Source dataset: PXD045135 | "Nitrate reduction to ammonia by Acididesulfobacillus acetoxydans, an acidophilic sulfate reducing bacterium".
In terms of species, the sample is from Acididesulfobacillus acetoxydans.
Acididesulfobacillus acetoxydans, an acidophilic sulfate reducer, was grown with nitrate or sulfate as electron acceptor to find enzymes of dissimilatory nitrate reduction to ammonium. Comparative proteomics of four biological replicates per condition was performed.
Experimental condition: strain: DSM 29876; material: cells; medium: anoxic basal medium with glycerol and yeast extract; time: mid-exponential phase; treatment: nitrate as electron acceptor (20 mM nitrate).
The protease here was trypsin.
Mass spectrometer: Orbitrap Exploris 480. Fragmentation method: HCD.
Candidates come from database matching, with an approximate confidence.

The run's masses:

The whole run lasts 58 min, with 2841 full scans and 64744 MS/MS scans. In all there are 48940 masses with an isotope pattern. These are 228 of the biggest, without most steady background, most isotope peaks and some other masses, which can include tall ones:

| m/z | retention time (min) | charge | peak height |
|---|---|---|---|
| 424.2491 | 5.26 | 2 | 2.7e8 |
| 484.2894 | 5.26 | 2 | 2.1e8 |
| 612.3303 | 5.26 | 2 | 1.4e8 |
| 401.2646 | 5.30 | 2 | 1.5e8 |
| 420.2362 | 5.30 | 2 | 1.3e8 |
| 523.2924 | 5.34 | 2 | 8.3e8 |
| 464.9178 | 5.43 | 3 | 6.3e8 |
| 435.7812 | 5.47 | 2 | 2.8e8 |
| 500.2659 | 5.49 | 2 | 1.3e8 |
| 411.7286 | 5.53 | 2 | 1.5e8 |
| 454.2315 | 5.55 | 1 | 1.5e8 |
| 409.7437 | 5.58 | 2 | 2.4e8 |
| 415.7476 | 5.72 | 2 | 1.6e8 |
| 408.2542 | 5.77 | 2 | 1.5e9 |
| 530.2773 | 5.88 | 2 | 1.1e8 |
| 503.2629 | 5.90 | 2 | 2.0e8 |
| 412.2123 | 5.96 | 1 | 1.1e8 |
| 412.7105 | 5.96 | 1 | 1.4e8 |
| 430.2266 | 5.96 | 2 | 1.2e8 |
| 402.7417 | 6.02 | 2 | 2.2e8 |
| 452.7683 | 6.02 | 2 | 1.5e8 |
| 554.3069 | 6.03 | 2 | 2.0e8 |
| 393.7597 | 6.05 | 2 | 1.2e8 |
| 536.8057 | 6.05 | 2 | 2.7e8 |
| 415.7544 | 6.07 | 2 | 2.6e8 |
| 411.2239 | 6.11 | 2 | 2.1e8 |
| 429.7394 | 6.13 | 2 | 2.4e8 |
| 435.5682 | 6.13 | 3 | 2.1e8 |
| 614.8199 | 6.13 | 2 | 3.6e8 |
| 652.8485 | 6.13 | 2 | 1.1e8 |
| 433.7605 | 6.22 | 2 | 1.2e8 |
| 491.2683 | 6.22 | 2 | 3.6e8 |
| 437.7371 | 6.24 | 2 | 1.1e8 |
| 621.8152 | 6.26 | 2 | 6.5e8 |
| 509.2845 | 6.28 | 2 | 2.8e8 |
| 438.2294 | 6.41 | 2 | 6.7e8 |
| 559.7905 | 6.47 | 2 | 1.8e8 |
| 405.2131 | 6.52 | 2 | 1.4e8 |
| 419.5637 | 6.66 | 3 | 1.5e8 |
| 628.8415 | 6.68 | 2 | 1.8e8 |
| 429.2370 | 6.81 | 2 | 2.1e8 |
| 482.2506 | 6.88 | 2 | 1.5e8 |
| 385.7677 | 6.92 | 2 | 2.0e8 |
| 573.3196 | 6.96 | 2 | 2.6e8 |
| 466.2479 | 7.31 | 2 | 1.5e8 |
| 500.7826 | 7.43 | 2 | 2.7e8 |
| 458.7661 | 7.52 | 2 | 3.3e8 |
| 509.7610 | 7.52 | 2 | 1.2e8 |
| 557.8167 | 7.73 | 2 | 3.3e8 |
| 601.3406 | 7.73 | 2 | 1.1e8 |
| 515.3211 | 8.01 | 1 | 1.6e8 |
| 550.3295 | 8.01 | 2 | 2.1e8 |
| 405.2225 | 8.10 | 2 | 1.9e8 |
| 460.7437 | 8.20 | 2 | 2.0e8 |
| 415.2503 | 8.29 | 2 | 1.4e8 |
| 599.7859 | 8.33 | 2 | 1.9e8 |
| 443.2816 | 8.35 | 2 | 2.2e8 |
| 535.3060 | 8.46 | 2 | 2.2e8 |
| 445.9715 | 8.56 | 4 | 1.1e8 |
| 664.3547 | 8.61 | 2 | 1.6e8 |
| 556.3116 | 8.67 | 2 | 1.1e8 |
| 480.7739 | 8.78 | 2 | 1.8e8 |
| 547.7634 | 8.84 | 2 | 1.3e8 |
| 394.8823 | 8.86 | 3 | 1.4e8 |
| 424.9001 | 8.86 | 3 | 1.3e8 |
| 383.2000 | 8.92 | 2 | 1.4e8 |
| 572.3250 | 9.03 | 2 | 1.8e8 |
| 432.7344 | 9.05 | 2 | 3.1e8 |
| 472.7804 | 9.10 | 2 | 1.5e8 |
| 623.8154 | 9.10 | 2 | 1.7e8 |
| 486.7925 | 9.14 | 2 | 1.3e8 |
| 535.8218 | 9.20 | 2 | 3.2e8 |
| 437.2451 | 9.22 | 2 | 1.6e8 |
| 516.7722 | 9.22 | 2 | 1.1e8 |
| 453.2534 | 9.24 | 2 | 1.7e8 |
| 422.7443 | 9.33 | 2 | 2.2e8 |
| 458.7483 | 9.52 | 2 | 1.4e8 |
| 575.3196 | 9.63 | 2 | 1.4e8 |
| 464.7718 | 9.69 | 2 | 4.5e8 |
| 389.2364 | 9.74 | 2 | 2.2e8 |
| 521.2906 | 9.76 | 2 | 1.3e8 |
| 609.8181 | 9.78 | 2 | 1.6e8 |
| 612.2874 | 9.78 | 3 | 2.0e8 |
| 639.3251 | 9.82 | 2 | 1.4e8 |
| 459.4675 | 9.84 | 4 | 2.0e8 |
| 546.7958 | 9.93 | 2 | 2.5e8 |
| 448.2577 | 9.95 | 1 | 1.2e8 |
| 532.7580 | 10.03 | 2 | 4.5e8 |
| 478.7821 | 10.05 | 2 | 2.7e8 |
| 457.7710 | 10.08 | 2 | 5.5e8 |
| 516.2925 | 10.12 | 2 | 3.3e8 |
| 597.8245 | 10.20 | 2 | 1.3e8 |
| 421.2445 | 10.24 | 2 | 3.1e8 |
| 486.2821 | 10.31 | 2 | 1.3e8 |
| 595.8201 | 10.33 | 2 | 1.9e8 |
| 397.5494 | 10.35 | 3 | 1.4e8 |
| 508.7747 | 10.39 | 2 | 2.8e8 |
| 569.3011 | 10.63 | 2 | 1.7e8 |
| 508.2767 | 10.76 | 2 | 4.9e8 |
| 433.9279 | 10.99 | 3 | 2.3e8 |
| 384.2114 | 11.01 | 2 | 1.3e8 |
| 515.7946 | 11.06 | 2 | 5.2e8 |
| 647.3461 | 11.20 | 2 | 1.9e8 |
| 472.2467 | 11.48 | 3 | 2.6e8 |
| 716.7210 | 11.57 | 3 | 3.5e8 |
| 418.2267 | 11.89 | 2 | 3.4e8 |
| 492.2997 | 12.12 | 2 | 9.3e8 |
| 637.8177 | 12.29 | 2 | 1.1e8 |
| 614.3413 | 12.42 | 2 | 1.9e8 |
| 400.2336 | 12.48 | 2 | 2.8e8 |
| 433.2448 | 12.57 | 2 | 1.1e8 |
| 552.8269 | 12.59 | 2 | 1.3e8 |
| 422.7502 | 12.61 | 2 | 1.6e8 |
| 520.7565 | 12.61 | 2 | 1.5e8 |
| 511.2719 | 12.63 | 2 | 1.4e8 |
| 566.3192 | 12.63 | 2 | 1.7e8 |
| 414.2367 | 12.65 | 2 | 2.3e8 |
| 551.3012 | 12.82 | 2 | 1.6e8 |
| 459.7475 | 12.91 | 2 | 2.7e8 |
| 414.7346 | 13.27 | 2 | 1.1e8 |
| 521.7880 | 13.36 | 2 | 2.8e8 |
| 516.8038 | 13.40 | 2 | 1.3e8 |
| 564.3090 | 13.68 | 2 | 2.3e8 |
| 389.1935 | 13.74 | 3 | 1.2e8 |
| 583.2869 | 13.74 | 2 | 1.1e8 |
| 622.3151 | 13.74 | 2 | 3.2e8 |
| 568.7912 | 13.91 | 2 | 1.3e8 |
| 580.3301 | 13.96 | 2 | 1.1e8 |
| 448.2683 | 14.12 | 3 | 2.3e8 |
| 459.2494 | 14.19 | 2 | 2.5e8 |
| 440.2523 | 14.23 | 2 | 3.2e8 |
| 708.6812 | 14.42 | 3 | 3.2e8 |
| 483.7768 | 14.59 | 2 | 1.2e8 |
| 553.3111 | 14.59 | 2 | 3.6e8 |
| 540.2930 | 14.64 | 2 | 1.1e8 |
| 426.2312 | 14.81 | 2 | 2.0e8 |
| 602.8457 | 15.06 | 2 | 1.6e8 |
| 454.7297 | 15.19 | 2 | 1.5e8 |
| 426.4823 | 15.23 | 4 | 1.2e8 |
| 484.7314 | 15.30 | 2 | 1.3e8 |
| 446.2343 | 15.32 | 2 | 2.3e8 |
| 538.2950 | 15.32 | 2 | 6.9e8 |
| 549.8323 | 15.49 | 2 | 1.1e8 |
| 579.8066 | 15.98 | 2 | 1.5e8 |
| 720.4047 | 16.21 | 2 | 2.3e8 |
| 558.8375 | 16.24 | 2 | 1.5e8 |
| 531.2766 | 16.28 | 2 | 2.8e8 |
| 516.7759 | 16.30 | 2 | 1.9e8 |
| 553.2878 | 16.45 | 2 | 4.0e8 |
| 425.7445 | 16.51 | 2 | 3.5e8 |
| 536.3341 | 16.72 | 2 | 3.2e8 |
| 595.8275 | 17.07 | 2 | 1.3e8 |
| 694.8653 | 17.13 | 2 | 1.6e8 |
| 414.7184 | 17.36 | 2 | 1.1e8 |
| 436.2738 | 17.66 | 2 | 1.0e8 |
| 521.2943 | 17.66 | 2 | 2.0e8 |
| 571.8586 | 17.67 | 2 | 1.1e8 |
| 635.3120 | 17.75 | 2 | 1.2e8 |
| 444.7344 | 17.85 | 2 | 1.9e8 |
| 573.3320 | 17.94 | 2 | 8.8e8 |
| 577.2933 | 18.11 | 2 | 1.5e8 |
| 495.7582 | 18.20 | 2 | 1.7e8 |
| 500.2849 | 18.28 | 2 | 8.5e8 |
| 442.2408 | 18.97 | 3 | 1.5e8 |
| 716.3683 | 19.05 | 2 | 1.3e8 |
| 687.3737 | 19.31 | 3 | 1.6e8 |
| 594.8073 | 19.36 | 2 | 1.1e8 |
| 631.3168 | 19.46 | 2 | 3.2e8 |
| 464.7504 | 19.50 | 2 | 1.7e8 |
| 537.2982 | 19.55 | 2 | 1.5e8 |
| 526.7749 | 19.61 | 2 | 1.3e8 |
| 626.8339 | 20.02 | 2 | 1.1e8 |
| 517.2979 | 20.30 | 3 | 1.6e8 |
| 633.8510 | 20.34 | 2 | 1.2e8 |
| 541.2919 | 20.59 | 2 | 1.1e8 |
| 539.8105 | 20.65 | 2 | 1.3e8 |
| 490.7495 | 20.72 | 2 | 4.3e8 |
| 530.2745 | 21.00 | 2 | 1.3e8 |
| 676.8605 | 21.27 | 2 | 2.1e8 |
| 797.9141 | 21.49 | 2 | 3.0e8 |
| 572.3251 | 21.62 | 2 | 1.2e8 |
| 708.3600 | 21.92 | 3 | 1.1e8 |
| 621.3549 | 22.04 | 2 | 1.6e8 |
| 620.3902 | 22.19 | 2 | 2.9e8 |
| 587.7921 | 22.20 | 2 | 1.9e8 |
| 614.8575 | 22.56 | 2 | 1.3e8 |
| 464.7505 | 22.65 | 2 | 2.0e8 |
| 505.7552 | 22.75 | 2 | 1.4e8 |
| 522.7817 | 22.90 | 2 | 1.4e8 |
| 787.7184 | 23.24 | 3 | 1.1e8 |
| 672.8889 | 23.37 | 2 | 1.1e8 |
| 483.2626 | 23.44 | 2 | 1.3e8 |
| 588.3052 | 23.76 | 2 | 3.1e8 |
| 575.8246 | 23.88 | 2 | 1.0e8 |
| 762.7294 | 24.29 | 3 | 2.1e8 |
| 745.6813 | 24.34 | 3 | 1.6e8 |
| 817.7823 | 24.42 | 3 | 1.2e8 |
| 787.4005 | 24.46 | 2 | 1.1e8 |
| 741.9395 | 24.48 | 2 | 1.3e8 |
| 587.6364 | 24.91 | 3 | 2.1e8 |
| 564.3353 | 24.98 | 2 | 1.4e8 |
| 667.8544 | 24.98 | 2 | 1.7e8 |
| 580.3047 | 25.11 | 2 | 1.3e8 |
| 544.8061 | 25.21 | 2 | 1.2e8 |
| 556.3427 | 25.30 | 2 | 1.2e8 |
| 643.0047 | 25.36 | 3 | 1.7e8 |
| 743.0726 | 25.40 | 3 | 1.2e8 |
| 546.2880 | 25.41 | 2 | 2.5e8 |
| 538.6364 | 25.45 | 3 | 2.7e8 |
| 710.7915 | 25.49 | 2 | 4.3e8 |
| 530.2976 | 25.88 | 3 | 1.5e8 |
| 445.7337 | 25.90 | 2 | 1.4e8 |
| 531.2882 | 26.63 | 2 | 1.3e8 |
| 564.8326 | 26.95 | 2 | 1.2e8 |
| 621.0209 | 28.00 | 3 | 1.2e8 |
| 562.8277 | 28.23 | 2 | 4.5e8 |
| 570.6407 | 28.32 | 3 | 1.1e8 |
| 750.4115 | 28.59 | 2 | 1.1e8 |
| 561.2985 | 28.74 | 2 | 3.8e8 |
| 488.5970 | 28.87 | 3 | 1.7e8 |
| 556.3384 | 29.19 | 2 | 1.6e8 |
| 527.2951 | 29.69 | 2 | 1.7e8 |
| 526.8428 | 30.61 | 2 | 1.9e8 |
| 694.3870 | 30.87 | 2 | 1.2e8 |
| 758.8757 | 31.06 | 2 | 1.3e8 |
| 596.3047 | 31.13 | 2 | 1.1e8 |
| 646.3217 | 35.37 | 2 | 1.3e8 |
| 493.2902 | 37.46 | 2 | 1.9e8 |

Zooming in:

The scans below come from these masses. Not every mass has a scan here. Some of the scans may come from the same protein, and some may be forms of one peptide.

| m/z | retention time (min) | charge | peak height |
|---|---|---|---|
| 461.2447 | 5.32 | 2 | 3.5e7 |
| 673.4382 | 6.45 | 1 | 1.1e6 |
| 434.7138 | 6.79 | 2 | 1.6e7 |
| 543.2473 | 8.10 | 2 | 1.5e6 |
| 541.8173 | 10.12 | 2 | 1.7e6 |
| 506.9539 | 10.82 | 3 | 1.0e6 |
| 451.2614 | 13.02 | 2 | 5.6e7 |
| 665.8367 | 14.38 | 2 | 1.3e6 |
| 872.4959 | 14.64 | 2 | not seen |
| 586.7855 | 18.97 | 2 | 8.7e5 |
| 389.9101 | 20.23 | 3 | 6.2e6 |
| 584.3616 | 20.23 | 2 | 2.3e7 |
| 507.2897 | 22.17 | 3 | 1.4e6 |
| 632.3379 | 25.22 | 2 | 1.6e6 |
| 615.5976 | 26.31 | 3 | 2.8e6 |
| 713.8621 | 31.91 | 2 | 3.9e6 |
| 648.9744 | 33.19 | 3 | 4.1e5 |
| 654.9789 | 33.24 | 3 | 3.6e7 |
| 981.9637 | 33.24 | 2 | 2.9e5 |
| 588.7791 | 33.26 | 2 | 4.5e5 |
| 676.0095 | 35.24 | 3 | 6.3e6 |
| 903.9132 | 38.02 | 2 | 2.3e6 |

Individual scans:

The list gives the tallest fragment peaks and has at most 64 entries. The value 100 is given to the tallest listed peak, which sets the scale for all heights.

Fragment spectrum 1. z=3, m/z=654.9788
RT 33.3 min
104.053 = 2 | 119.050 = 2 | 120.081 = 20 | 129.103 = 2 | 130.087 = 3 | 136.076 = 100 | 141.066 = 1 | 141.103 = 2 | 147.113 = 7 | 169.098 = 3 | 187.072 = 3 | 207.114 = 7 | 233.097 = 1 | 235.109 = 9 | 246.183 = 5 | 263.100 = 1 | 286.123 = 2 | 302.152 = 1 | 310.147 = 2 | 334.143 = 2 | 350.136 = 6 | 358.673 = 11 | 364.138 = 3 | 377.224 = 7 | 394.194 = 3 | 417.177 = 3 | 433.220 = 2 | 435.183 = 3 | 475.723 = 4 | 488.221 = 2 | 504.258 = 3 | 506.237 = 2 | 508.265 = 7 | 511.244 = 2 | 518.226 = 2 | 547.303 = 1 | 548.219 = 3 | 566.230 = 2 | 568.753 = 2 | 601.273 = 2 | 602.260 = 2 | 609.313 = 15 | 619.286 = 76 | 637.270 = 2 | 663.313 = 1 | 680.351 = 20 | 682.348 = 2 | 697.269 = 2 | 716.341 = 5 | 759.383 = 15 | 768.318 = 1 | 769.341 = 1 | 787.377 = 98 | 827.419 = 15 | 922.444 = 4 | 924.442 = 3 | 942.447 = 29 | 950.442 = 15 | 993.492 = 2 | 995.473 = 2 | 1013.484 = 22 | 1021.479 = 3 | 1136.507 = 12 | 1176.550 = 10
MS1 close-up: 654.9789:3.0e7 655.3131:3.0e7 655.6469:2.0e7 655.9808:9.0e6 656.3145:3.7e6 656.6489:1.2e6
Possible peptides:
  RFEADPAYADFATMMVK	high
Peaks accounted for:
- 104.05: imm. M
- 120.08: imm. F
- 129.10: y1-H2O
- 130.09: y1-NH3
- 136.08: imm. Y
- 141.10: int(PA-CO)
- 147.11: y1
- 169.10: int(PA)
- 187.07: int(AD)
- 207.11: int(AY-CO)
- 233.10: int(TM)
- 235.11: int(AY)
- 246.18: y2
- 310.15: b5^2
- 334.14: int(ADF)
- 350.14: int(YAD)
- 358.67: b6^2
- 364.14: int(TMM)
- 377.22: y3
- 394.19: b7^2
- 433.22: b3
- 475.72: b8^2
- 504.26: b4
- 508.27: y4
- 511.24: b9^2
- 518.23: int(PAYAD)
- 568.75: b10^2
- 601.27: b5-H2O
- 602.26: b5-NH3
- 609.31: y5
- 619.29: b5
- 680.35: y6
- 716.34: b6
- 759.38: a7
- 787.38: b7
- 827.42: y7
- 922.44: a8
- 924.44: y8-H2O
- 942.45: y8
- 950.44: b8
- 995.47: y9-H2O
- 1013.48: y9
- 1021.48: b9
- 1136.51: b10
- 1176.55: y10

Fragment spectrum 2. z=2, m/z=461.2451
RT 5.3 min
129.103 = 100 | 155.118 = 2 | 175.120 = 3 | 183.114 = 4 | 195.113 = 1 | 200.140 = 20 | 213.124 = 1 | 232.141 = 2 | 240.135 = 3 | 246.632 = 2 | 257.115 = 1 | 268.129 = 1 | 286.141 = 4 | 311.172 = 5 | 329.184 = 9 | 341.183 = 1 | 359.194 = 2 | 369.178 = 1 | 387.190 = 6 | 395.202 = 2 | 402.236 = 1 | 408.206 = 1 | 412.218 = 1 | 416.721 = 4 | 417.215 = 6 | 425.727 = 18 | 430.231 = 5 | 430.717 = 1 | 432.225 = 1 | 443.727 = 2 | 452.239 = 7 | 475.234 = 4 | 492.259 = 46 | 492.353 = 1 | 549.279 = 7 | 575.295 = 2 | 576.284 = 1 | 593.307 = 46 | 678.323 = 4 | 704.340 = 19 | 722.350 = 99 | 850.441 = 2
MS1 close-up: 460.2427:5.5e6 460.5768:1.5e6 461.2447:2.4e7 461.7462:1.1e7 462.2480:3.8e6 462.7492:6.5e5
Possible peptides:
  AKETPYGR	high
Peaks accounted for:
- 175.12: y1
- 183.11: b2-NH3
- 200.14: b2
- 232.14: y2
- 246.63: y4^2
- 311.17: b3-H2O
- 329.18: b3
- 341.18: int(KET-H2O)
- 359.19: int(KET)
- 395.20: y3
- 402.24: a4
- 412.22: b4-H2O
- 416.72: y7-H2O^2
- 417.22: y7-NH3^2
- 425.73: y7^2
- 430.23: b4
- 452.24: precursor-H2O^2
- 475.23: y4-NH3
- 492.26: y4
- 575.30: y5-H2O
- 576.28: y5-NH3
- 593.31: y5
- 704.34: y6-H2O
- 722.35: y6
- 850.44: y7

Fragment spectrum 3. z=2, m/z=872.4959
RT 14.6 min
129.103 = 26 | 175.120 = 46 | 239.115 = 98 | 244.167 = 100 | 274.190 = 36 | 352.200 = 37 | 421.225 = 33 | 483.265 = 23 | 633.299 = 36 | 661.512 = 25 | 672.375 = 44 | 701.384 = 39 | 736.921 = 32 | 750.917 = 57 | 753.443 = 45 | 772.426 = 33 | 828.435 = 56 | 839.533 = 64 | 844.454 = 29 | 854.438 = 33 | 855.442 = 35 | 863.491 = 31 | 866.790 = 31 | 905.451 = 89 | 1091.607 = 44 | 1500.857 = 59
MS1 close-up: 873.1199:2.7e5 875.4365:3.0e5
Possible peptides:
  THLSLTHDPTLKGVPK	fairly high
Peaks accounted for:
- 129.10: y1-H2O
- 239.12: b2
- 244.17: y2
- 352.20: b3
- 421.23: b4-H2O
- 701.38: b13^2
- 750.92: b14^2
- 753.44: y14^2
- 839.53: y8
- 863.49: precursor-H2O^2
- 905.45: b8

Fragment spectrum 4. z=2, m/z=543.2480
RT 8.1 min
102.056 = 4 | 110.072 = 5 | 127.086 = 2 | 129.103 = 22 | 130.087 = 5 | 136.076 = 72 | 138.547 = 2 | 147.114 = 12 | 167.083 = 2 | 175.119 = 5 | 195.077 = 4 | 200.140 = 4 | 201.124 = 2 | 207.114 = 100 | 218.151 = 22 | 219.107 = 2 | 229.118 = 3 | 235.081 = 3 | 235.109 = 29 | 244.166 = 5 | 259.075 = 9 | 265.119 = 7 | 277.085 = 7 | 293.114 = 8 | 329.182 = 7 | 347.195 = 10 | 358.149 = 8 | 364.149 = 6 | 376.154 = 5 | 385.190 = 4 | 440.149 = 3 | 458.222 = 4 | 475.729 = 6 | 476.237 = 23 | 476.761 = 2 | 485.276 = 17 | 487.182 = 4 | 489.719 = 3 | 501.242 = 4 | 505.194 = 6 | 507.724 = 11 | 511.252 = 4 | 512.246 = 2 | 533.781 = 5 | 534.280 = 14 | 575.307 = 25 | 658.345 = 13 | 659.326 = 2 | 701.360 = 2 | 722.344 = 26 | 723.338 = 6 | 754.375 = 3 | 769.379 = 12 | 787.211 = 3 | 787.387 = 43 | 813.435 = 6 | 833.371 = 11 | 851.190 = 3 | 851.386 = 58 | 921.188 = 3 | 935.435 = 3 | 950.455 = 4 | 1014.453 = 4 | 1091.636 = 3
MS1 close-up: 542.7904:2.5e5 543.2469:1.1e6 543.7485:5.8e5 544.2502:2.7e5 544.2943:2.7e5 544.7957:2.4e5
Possible peptides:
  AYEM(+15.99)VEEAK	high
Peaks accounted for:
- 102.06: imm. E
- 129.10: y1-H2O
- 130.09: y1-NH3
- 136.08: imm. Y
- 147.11: y1
- 200.14: y2-H2O
- 201.12: y2-NH3
- 207.11: a2
- 218.15: y2
- 229.12: int(VE)
- 235.11: b2
- 259.08: int(EM(+15.99)-H2O)
- 265.12: int(YE-CO)
- 277.09: int(EM(+15.99))
- 293.11: int(YE)
- 329.18: y3-H2O
- 347.20: y3
- 364.15: b3
- 376.15: int(EM(+15.99)V)
- 440.15: int(YEM(+15.99))
- 475.73: y8-CH4SO^2
- 476.24: y4
- 507.72: y8^2
- 511.25: precursor-CH4SO^2
- 575.31: y5
- 658.35: y6-CH4SO
- 722.34: y6
- 787.39: y7-CH4SO
- 833.37: y7-H2O
- 851.39: y7
- 950.46: y8-CH4SO
- 1014.45: y8

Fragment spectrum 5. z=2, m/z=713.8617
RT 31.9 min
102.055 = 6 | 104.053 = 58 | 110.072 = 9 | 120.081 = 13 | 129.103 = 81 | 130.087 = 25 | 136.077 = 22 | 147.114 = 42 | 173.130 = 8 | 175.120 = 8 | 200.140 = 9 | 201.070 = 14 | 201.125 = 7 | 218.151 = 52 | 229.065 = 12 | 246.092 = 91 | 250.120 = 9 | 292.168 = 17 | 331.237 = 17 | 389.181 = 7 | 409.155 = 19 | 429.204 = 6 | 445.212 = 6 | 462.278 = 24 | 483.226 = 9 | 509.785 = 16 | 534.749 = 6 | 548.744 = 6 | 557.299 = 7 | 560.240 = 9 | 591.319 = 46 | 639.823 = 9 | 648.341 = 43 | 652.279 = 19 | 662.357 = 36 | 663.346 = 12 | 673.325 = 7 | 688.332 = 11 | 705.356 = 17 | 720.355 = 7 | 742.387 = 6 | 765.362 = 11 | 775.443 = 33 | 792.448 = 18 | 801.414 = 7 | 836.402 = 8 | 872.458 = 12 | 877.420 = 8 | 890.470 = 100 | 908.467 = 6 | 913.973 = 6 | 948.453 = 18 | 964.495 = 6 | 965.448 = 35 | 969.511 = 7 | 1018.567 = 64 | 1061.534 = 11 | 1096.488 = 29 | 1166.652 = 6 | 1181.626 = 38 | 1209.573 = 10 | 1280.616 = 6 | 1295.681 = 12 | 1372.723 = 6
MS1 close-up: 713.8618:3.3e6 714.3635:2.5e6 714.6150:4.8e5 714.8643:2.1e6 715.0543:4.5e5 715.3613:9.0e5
Possible peptides:
  MNYKDIAEMLAK	high
Peaks accounted for:
- 102.06: imm. E
- 104.05: imm. M
- 129.10: y1-H2O
- 130.09: y1-NH3
- 136.08: imm. Y
- 147.11: y1
- 200.14: y2-H2O
- 201.13: y2-NH3
- 218.15: y2
- 229.07: b2-NH3
- 246.09: b2
- 292.17: int(YK)
- 331.24: y3
- 409.16: b3
- 429.20: int(DIAE)
- 445.21: int(IAEM)
- 462.28: y4
- 483.23: b8^2
- 509.79: y9^2
- 548.74: b9^2
- 591.32: y5
- 639.82: y11-NH3^2
- 648.34: y11^2
- 652.28: b5
- 662.36: y6
- 705.36: precursor-NH3^2
- 765.36: b6
- 775.44: y7
- 836.40: b7
- 872.46: y8-H2O
- 890.47: y8
- 965.45: b8
- 1018.57: y9
- 1096.49: b9
- 1181.63: y10
- 1209.57: b10
- 1280.62: b11
- 1295.68: y11

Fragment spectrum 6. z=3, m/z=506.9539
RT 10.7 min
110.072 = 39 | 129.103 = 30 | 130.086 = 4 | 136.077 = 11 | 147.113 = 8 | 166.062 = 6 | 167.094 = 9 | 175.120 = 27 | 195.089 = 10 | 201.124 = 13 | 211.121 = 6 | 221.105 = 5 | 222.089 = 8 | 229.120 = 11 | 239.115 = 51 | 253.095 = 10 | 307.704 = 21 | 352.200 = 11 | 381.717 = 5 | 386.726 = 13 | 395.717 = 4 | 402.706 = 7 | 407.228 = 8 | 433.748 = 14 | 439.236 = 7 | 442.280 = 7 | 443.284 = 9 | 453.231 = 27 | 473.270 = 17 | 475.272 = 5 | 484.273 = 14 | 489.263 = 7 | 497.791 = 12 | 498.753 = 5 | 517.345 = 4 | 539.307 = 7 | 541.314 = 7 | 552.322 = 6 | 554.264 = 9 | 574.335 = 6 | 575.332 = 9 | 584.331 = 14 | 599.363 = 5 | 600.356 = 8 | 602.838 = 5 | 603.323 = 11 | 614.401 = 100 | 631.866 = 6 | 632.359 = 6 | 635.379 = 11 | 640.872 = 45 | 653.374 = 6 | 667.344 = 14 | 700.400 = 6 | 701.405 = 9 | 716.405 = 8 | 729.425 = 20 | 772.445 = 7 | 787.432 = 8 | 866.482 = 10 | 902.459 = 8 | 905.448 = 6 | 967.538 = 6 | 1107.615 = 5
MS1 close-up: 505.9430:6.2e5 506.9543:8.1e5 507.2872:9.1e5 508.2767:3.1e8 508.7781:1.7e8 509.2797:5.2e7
Compared with scan 3, this peptide measures about 225.14 Da lighter. Shared peaks include scan 3's b2, b3 and b8. Moved by the same mass, divided by the ion's charge: that scan's y8 to 614.40 (y6 here), y14^2 to 640.87 (y12^2 here).
Possible peptides:
  THLSLTHDPTLKGV	high
Peaks accounted for:
- 110.07: imm. H
- 211.12: a2
- 221.11: b2-H2O
- 239.12: b2
- 307.70: y6^2
- 352.20: b3
- 395.72: b7^2
- 433.75: y8^2
- 439.24: b4
- 453.23: b8^2
- 473.27: y13^3
- 475.27: y9-H2O^2
- 484.27: y9^2
- 517.35: y5
- 552.32: b5
- 575.33: y11-H2O^2
- 584.33: y11^2
- 614.40: y6
- 631.87: y12-H2O^2
- 632.36: y12-NH3^2
- 640.87: y12^2
- 653.37: b6
- 700.40: y13-H2O^2
- 729.43: y7
- 866.48: y8
- 905.45: b8
- 967.54: y9

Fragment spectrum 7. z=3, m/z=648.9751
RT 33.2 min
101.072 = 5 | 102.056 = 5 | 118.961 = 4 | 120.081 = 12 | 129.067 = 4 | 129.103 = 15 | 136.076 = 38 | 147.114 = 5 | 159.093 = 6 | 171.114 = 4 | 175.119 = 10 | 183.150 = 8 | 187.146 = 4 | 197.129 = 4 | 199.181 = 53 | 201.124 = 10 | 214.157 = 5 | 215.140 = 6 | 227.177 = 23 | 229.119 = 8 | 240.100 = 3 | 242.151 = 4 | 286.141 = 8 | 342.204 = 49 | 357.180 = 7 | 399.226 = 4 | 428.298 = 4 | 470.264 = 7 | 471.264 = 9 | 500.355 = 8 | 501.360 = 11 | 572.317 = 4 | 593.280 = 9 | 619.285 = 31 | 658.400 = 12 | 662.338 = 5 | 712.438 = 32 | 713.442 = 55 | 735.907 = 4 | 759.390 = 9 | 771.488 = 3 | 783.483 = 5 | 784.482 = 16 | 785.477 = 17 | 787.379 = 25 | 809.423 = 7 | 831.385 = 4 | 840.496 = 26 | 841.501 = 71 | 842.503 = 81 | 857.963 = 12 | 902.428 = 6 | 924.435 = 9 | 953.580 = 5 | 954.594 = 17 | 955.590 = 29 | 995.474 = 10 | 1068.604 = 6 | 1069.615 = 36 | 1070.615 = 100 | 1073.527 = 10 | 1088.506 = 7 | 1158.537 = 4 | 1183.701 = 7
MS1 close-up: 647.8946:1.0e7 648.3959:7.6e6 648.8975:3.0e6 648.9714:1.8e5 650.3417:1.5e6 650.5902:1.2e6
Possible peptides: unknown

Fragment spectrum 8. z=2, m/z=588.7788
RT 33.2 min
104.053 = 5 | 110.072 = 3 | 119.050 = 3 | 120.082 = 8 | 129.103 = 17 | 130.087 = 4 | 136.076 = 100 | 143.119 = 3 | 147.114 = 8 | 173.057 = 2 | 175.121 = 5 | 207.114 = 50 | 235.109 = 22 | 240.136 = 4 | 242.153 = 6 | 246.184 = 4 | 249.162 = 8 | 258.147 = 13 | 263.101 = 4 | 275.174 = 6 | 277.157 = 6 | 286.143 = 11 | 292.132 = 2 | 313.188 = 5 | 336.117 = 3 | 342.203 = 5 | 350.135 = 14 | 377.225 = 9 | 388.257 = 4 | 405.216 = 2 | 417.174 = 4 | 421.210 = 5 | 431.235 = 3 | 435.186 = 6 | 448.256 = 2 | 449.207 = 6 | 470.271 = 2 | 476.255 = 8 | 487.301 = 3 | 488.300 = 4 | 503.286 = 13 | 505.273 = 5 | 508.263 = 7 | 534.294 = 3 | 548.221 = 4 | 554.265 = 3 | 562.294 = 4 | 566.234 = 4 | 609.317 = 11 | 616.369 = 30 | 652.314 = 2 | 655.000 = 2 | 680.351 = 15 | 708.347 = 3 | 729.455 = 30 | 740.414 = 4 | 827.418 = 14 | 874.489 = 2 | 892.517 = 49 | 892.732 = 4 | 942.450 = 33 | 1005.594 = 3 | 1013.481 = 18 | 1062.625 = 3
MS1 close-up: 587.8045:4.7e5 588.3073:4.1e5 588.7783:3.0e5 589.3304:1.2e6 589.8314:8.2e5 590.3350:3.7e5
Relative to scan 1, the neutral mass is about 786.37 Da lighter. The two peak together, so the shorter may have broken off the longer in the ion source. Shared peaks include that scan's y2, y3, y4, y5, y6, y7, y8 and y9. Moved by the same mass: that scan's b9 to 235.11 (b2 here), b10 to 350.14 (b3 here).
Possible peptides:
  YADFATMMVK	high
Peaks accounted for:
- 104.05: imm. M
- 120.08: imm. F
- 129.10: y1-H2O
- 130.09: y1-NH3
- 136.08: imm. Y
- 147.11: y1
- 207.11: a2
- 235.11: b2
- 246.18: y2
- 350.14: b3
- 377.23: y3
- 508.26: y4
- 609.32: y5
- 680.35: y6
- 827.42: y7
- 942.45: y8
- 1013.48: y9

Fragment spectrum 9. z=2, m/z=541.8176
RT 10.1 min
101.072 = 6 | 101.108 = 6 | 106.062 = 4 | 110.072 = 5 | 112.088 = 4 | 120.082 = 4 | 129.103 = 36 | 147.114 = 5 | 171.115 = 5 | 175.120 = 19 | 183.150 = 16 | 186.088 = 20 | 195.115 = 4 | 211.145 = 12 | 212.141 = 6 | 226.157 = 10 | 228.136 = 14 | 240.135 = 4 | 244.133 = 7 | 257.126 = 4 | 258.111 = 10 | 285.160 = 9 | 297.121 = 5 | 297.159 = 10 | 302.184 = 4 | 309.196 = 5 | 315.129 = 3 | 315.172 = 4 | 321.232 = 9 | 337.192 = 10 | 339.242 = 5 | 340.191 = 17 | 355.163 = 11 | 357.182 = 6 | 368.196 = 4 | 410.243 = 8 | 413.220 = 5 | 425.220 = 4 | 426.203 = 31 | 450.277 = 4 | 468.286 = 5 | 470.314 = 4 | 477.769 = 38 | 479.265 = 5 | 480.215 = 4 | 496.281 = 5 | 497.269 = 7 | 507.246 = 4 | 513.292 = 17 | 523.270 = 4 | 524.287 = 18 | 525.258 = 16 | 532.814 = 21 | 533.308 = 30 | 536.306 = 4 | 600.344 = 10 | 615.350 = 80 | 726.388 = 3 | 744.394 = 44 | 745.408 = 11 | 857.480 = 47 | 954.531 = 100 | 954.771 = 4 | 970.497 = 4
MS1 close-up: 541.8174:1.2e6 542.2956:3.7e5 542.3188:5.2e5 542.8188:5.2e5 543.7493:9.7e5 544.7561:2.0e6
Possible peptides:
  KPLEPLTER	high
Peaks accounted for:
- 101.11: a1
- 112.09: imm. R-NH3
- 175.12: y1
- 183.15: int(PL-CO)
- 211.15: int(PL)
- 226.16: b2
- 321.23: b3-H2O
- 339.24: b3
- 340.19: int(PLE)
- 450.28: b4-H2O
- 468.29: b4
- 477.77: y8^2
- 532.81: precursor-H2O^2
- 533.31: precursor-NH3^2
- 615.35: y5
- 726.39: y6-H2O
- 744.39: y6
- 857.48: y7
- 954.53: y8

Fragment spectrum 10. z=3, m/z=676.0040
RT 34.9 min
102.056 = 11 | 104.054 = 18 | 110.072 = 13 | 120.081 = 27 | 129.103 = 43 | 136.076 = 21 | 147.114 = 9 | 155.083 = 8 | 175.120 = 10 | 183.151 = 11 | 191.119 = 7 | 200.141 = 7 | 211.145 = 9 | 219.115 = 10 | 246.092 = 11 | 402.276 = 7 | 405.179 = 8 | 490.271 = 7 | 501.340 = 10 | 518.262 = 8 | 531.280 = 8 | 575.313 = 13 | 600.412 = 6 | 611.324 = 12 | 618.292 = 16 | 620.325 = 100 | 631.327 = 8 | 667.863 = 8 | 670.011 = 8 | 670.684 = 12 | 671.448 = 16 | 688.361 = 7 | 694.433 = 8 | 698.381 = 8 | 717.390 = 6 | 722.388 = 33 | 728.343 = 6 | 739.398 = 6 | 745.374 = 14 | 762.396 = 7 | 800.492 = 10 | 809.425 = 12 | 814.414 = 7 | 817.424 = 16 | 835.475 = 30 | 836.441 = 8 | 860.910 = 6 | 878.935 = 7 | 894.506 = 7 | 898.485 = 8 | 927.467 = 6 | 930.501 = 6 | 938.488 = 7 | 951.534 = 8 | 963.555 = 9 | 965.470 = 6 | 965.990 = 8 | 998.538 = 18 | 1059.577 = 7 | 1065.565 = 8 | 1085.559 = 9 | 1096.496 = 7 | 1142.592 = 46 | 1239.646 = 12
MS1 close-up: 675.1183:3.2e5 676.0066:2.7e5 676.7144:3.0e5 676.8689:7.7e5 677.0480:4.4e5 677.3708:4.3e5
Compared with scan 5, this peptide measures about 599.28 Da heavier. Recurring here: that scan's b2 and b9. Moved by the same mass, divided by the ion's charge: that scan's y2 to 817.42 (y7 here), y3 to 930.50 (y8 here), y9^2 to 809.43 (y14^2 here).
Possible peptides:
  MNYKDIAEMLAKAENER	high
Peaks accounted for:
- 102.06: imm. E
- 104.05: imm. M
- 136.08: imm. Y
- 175.12: y1
- 246.09: b2
- 531.28: y9^2
- 618.29: y5
- 631.33: y11^2
- 745.37: y13^2
- 809.43: y14^2
- 817.42: y7
- 930.50: y8
- 1096.50: b9
Probably mixed in: KPLLGNAAEGNYEAVVALAK, 3+, precursor 676.71. Ions: y1 147.11, y4 402.28, y5 501.34, y6 600.41, y7 671.45, b7 694.43, y8 800.49, b10 951.53, y9 963.56

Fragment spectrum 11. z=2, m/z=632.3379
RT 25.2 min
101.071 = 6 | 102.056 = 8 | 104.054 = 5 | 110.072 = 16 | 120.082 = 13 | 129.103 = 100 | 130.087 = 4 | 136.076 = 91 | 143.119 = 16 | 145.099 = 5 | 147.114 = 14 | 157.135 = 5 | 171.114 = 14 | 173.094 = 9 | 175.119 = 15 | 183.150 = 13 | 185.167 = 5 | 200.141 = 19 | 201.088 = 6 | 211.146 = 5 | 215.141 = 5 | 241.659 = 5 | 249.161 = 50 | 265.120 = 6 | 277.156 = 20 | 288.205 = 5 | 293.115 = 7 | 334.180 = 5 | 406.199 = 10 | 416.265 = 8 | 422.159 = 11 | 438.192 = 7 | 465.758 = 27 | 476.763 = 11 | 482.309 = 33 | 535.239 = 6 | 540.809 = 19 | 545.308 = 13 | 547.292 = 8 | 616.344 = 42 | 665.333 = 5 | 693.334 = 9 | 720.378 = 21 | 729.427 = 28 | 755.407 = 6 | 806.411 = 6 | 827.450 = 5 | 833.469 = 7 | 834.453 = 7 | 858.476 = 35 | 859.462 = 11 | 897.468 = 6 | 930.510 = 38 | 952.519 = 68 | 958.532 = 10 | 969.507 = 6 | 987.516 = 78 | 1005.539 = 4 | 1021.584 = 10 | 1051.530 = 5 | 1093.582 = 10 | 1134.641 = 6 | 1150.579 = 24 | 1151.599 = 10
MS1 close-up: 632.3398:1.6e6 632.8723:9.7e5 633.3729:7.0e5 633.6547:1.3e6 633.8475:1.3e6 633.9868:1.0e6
Possible peptides:
  IYEEIAEQLR	high
Peaks accounted for:
- 101.07: imm. Q
- 102.06: imm. E
- 136.08: imm. Y
- 175.12: y1
- 249.16: a2
- 277.16: b2
- 288.21: y2
- 406.20: b3
- 416.27: y3
- 422.16: int(YEE)
- 535.24: b4
- 545.31: y4
- 616.34: y5
- 729.43: y6
- 858.48: y7
- 969.51: y8-H2O
- 987.52: y8
- 1150.58: y9
Probably mixed in: AVYPINAMGISK, 2+, precursor 632.35. Ions: y1 147.11, b2 171.11, b3 334.18, y7 720.38, y9 930.51, y10 1093.58

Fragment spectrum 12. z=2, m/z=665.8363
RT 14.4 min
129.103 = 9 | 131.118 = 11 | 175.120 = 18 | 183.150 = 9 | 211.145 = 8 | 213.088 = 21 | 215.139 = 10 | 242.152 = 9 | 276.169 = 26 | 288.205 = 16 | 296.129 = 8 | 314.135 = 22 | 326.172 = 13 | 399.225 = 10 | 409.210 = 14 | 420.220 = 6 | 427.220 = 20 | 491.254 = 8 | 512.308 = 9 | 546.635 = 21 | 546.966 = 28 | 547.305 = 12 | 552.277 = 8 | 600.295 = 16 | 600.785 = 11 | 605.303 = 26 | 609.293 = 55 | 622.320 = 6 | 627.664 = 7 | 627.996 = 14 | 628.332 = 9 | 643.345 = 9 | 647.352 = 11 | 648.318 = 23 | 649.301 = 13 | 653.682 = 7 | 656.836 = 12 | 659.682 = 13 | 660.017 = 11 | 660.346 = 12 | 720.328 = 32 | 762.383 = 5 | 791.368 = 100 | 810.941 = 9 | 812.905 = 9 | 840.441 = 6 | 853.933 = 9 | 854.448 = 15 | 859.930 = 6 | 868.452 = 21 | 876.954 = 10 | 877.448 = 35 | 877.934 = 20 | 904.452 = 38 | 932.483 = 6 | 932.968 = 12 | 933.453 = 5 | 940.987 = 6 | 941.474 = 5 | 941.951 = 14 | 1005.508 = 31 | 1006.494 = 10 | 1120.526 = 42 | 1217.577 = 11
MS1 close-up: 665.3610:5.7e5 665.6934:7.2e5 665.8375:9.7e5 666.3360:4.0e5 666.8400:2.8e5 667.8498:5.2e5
Possible peptides:
  LPDTIADNASSAR	high
Peaks accounted for:
- 175.12: y1
- 183.15: a2
- 211.15: b2
- 213.09: int(PD)
- 215.14: int(TI)
- 314.14: int(PDT)
- 326.17: b3
- 399.23: a4
- 409.21: b4-H2O
- 420.22: y4
- 427.22: b4
- 491.25: y5
- 600.79: y12-NH3^2
- 605.30: y6
- 609.29: y12^2
- 656.84: precursor-H2O^2
- 720.33: y7
- 791.37: y8
- 904.45: y9
- 1005.51: y10
- 1120.53: y11
- 1217.58: y12

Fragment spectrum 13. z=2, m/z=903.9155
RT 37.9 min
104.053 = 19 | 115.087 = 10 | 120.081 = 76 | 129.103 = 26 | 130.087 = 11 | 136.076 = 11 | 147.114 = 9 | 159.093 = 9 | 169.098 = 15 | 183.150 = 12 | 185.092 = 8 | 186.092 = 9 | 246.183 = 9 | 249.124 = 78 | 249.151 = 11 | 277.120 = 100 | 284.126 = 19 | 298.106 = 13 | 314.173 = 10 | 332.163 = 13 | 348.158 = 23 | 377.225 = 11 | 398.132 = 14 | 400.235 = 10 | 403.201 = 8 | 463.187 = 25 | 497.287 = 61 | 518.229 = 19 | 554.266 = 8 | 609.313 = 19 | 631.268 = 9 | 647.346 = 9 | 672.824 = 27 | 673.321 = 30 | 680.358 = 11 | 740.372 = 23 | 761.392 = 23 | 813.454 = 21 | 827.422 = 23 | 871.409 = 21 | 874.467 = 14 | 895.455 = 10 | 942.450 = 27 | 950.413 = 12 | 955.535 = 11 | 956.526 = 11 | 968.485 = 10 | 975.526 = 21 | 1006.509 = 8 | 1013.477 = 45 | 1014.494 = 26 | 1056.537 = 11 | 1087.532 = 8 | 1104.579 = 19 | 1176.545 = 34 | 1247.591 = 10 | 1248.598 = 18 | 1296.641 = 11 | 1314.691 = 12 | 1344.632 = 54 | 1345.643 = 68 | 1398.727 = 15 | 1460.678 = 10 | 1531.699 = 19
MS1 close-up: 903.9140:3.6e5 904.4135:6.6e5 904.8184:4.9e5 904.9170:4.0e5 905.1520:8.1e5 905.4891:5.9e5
Against scan 1, this peptide measures about 156.10 Da lighter. Recurring here: that scan's y2, y3, y5, y6, y7, y8, y9 and y10. Moved by the same mass: that scan's b3 to 277.12 (b2 here), b4 to 348.16 (b3 here), b5 to 463.19 (b4 here).
Possible peptides:
  FEADPAYADFATMMVK	high
Peaks accounted for:
- 104.05: imm. M
- 120.08: imm. F
- 129.10: y1-H2O
- 130.09: y1-NH3
- 136.08: imm. Y
- 147.11: y1
- 169.10: int(PA)
- 246.18: y2
- 249.12: a2
- 277.12: b2
- 284.13: int(ADP)
- 332.16: int(PAY)
- 348.16: b3
- 377.23: y3
- 403.20: int(PAYA)
- 463.19: b4
- 518.23: int(PAYAD)
- 609.31: y5
- 672.82: y12^2
- 673.32: y12^2 iso1
- 680.36: y6
- 827.42: y7
- 942.45: y8
- 1013.48: y9
- 1176.55: y10
- 1247.59: y11
- 1344.63: y12
- 1345.64: y12 iso1
Probably mixed in: KLGANIGINSSLDDPIETLNSLTNGR, 3+, precursor 904.81. Ions: y7 761.39, y9 975.53, y10 1104.58, b14 1398.73

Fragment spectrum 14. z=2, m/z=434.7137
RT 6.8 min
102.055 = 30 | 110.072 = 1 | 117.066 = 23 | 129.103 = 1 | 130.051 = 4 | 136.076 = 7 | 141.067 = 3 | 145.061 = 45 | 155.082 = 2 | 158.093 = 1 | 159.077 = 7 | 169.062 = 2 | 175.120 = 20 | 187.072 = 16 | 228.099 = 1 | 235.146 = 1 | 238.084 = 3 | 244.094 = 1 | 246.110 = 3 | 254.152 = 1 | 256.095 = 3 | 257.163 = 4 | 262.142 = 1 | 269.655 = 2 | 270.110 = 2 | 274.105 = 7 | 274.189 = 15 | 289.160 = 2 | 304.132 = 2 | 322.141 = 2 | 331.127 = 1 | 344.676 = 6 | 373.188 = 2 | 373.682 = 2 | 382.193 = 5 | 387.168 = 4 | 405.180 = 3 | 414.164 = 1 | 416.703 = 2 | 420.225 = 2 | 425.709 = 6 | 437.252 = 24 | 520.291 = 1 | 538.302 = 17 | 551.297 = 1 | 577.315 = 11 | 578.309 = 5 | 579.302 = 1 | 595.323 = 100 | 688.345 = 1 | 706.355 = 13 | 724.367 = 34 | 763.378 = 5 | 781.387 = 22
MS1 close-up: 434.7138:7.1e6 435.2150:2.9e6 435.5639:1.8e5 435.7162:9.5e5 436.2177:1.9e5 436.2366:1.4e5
Possible peptides:
  SGEGTYVR	high
Peaks accounted for:
- 102.06: imm. E
- 117.07: a2
- 136.08: imm. Y
- 141.07: int(GT-H2O)
- 145.06: b2
- 158.09: y1-NH3
- 159.08: int(GT)
- 169.06: int(GE-H2O)
- 175.12: y1
- 187.07: int(GE)
- 244.09: int(GEG)
- 246.11: a3
- 256.10: b3-H2O
- 257.16: y2-NH3
- 269.66: y4^2
- 274.11: b3
- 274.19: y2
- 289.16: y5-H2O^2
- 304.13: int(GTY-H2O)
- 322.14: int(GTY)
- 331.13: b4
- 382.19: y7-H2O^2
- 414.16: b5-H2O
- 420.23: y3-NH3
- 425.71: precursor-H2O^2
- 437.25: y3
- 520.29: y4-H2O
- 538.30: y4
- 577.32: y5-H2O
- 595.32: y5
- 706.36: y6-H2O
- 724.37: y6
- 763.38: y7-H2O
- 781.39: y7

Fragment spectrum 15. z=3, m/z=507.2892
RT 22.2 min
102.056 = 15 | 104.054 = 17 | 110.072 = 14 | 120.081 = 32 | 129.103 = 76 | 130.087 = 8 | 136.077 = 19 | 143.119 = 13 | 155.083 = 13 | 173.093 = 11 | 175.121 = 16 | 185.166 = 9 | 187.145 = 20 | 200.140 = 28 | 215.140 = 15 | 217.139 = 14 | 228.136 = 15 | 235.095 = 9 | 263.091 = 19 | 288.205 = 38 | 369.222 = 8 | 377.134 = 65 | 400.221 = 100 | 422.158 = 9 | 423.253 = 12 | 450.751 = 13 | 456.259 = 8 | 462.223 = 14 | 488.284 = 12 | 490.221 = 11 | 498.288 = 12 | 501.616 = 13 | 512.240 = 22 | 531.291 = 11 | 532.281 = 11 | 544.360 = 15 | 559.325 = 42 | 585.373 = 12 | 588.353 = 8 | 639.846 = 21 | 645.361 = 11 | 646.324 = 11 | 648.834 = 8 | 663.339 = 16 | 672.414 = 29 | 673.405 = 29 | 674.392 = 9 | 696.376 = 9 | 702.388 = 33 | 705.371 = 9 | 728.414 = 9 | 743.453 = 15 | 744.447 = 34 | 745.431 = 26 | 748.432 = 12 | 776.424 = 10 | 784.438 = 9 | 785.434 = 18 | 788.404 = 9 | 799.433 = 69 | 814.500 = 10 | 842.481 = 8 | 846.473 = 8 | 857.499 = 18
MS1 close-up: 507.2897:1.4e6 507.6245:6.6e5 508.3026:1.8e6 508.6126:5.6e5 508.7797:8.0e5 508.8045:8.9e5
Possible peptides:
  KIYEEIAEQLRK	high
Peaks accounted for:
- 102.06: imm. E
- 129.10: y1-H2O
- 130.09: y1-NH3
- 136.08: imm. Y
- 200.14: y3-NH3^2
- 501.62: precursor-NH3^3
- 544.36: y4
- 639.85: y10^2
- 646.32: b5-NH3
- 663.34: b5
- 673.41: y5
- 696.38: y11^2
- 744.45: y6
- 748.43: a6
- 776.42: b6

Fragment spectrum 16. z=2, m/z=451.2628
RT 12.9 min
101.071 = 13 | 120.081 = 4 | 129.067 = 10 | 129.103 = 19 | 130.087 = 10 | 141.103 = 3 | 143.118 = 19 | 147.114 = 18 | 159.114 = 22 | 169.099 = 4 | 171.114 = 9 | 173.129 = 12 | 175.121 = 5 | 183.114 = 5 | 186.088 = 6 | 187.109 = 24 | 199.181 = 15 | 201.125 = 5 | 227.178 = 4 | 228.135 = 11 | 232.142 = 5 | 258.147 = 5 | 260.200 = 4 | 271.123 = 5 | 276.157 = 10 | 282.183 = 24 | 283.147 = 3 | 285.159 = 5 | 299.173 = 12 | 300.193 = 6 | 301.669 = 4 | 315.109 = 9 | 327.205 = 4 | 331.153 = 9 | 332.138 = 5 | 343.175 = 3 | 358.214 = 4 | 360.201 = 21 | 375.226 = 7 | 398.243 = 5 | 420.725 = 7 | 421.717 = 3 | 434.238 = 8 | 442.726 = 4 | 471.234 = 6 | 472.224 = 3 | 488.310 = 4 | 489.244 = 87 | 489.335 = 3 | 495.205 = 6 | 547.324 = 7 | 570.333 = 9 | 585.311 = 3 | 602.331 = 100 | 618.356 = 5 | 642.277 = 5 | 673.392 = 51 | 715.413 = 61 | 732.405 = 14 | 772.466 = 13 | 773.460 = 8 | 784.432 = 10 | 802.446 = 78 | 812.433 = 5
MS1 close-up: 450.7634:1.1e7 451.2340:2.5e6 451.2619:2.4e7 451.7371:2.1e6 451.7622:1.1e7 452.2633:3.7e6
Possible peptides:
  VSLIEQGR	high
Peaks accounted for:
- 101.07: imm. Q
- 159.11: a2
- 169.10: b2-H2O
- 173.13: int(SL-CO)
- 175.12: y1
- 183.11: int(SL-H2O)
- 186.09: int(QG)
- 187.11: b2
- 199.18: int(LI-CO)
- 201.13: int(SL)
- 227.18: int(LI)
- 232.14: y2
- 282.18: b3-H2O
- 300.19: b3
- 301.67: y5^2
- 343.18: y3-NH3
- 358.21: y6^2
- 360.20: y3
- 471.23: y4-H2O
- 489.24: y4
- 602.33: y5
- 715.41: y6
- 784.43: y7-H2O
- 802.45: y7
Probably mixed in: GAVANLVEK, 2+, precursor 450.76. Ions: b2 129.07, y1 147.11, b3 228.14, y2 276.16, b4 299.17, y3 375.23, y4 488.31, y6 673.39

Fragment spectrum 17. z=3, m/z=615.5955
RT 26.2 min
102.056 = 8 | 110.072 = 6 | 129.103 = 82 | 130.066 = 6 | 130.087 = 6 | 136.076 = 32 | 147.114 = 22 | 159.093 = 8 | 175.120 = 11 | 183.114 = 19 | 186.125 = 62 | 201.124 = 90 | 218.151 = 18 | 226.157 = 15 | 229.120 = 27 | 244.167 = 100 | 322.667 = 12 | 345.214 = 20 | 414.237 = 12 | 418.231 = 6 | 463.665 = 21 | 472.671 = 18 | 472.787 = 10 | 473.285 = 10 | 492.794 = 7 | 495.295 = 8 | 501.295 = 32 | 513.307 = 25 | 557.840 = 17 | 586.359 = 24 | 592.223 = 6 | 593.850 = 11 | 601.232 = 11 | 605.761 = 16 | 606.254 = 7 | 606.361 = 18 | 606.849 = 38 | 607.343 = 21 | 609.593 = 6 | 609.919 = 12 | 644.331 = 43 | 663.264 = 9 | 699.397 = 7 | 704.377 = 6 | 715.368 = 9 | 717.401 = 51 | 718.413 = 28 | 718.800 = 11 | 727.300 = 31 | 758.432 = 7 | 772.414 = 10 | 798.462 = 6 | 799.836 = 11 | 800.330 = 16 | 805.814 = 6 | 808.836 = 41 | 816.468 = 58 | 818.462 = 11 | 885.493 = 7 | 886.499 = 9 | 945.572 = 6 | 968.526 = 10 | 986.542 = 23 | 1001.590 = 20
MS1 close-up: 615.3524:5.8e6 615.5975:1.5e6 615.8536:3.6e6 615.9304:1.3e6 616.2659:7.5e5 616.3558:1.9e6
Possible peptides:
  EVYGADGVDWAPEAEAK, carrying a calcium ion in place of two protons (+37.947 Da) at an undetermined site	fairly high
Peaks accounted for:
- 102.06: a1
- 129.10: y1-H2O
- 130.09: y1-NH3
- 136.08: imm. Y
- 147.11: y1
- 159.09: imm. W
- 201.12: a2
- 218.15: y2
- 229.12: b2
- 322.67: y6^2
- 418.23: y4
- 605.76: y11^2
- 609.59: precursor-H2O^3
- 609.92: precursor-NH3^3
- 644.33: y6
- 663.26: y12^2
- 715.37: y7
- 718.80: y14-NH3^2
- 727.30: y14^2
- 799.84: y15-H2O^2
- 800.33: y15-NH3^2
- 808.84: y15^2

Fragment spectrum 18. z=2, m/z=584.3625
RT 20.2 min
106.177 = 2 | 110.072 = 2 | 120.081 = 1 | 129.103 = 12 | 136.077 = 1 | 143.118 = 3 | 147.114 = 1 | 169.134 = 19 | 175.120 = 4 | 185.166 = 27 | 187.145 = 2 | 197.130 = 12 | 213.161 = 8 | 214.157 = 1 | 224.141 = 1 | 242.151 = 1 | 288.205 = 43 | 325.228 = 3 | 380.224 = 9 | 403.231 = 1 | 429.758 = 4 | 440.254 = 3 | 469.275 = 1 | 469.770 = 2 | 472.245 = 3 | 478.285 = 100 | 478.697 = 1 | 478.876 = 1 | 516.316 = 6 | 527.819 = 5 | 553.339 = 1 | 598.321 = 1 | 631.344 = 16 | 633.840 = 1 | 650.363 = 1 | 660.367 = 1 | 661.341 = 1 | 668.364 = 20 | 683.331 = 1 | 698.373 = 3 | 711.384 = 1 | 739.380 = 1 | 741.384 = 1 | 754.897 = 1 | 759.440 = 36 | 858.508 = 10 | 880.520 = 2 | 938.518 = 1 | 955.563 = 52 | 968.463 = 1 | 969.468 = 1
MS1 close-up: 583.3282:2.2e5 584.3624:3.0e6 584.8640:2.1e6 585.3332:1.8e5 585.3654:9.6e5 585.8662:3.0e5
Possible peptides:
  LVPVKDLDLR	high
Peaks accounted for:
- 169.13: int(VP-CO)
- 175.12: y1
- 185.17: a2
- 197.13: int(VP)
- 213.16: b2
- 288.21: y2
- 325.23: int(PVK)
- 380.22: y6^2
- 403.23: y3
- 429.76: y7^2
- 440.25: int(PVKD)
- 469.28: y8-H2O^2
- 469.77: y8-NH3^2
- 472.25: int(KDLD)
- 478.29: y8^2
- 516.32: y4
- 527.82: y9^2
- 553.34: int(PVKDL)
- 631.34: y5
- 668.36: int(PVKDLD)
- 759.44: y6
- 858.51: y7
- 880.52: b8
- 955.56: y8

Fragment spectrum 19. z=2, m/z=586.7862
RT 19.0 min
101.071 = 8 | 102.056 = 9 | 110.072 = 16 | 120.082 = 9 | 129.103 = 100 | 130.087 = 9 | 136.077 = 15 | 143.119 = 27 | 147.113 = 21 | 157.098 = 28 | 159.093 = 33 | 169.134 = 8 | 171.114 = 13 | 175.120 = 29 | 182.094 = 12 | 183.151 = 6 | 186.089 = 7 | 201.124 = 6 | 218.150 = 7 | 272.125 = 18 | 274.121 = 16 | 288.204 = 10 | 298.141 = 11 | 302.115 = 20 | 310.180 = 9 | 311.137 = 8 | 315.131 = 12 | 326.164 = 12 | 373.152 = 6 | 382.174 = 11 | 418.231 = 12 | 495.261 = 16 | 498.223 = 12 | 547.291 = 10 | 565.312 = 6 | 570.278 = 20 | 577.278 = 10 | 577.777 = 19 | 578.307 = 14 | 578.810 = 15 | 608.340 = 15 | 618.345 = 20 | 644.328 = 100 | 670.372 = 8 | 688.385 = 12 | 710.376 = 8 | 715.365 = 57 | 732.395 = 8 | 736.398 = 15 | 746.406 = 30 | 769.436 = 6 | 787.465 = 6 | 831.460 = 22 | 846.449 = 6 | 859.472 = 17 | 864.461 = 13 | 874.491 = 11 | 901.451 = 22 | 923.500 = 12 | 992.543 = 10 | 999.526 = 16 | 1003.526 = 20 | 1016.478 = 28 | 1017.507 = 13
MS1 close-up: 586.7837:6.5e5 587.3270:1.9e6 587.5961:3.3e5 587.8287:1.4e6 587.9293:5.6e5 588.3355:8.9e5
Compared with scan 17, this peptide measures about 672.21 Da lighter. The peaks in common include scan 17's y1, y2, y4, y6 and y7.
Possible peptides:
  GVDWAPEAEAK	high
Peaks accounted for:
- 102.06: imm. E
- 129.10: a2
- 130.09: y1-NH3
- 147.11: y1
- 157.10: b2
- 159.09: imm. W
- 201.12: y2-NH3
- 218.15: y2
- 272.13: b3
- 274.12: int(DW-CO)
- 298.14: int(APE)
- 302.12: int(DW)
- 373.15: int(DWA)
- 418.23: y4
- 498.22: int(PEAEA)
- 577.78: precursor-H2O^2
- 644.33: y6
- 715.37: y7
- 901.45: y8
- 1016.48: y9

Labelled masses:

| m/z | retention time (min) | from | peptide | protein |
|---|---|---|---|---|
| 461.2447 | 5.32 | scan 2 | AKETPYGR | CRISPR type III-B/RAMP module-associated protein Cmr5 (A0A8S0WHN3) |
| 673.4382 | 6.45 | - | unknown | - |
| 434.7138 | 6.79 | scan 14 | SGEGTYVR | GntR bacterial regulatory protein HTH signature (A0A8S0WGP5) |
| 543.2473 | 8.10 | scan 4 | AYEM(+15.99)VEEAK | CRISPR type III-B/RAMP module-associated protein Cmr5 (A0A8S0WHN3) |
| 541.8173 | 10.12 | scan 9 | KPLEPLTER | 2-hydroxyhexa-2,4-dienoate hydratase (A0A8S0X4M9) |
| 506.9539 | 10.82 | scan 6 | THLSLTHDPTLKGV | fhs |
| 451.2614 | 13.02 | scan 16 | VSLIEQGR | CRISPR type III-B/RAMP module-associated protein Cmr5 (A0A8S0WHN3) |
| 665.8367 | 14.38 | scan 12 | LPDTIADNASSAR | 2-hydroxyhexa-2,4-dienoate hydratase (A0A8S0X4M9) |
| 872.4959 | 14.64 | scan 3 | THLSLTHDPTLKGVPK | fhs |
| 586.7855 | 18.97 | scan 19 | GVDWAPEAEAK | fhs |
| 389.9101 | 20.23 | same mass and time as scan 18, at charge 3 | LVPVKDLDLR | 2-hydroxyhexa-2,4-dienoate hydratase (A0A8S0X4M9) |
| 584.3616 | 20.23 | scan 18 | LVPVKDLDLR | 2-hydroxyhexa-2,4-dienoate hydratase (A0A8S0X4M9) |
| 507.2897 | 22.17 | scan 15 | KIYEEIAEQLRK | GntR bacterial regulatory protein HTH signature (A0A8S0WGP5) |
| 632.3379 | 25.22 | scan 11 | IYEEIAEQLR | GntR bacterial regulatory protein HTH signature (A0A8S0WGP5) |
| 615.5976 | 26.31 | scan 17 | EVYGADGVDWAPEAEAK with a calcium ion in place of two protons (+37.947 Da); the site is not settled | fhs |
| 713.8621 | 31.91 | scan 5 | MNYKDIAEMLAK | 2-hydroxyhexa-2,4-dienoate hydratase (A0A8S0X4M9) |
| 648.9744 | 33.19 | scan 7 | unknown | - |
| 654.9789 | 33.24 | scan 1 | RFEADPAYADFATMMVK | fhs |
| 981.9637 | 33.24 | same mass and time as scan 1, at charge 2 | RFEADPAYADFATMMVK | fhs |
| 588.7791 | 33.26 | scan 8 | YADFATMMVK | fhs |
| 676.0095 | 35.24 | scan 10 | MNYKDIAEMLAKAENER | 2-hydroxyhexa-2,4-dienoate hydratase (A0A8S0X4M9) |
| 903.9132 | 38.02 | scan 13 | FEADPAYADFATMMVK | fhs |

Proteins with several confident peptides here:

- Scans 1, 3, 6, 8, 13, 17 and 19: 7 peptides of Formate--tetrahydrofolate ligase (fhs, A0A8S0VVP6). These scans cover residues 482-498 and 501-533 of its 586 residues.
- Scans 2, 4 and 16: 3 peptides of CRISPR type III-B/RAMP module-associated protein Cmr5 (DEACI_0429, A0A8S0WHN3). These scans cover residues 9-16, 20-28 and 73-80 of its 142 residues.
- Scans 5, 9, 10, 12 and 18: 5 peptides of 2-hydroxyhexa-2,4-dienoate hydratase (DEACI_1573, A0A8S0X4M9). These scans cover residues 1-26, 148-160 and 167-176 of its 257 residues.
- Scans 11, 14 and 15: 3 peptides of GntR bacterial regulatory protein HTH signature (DEACI_2580, A0A8S0WGP5). These scans cover residues 13-24 and 71-78 of its 237 residues.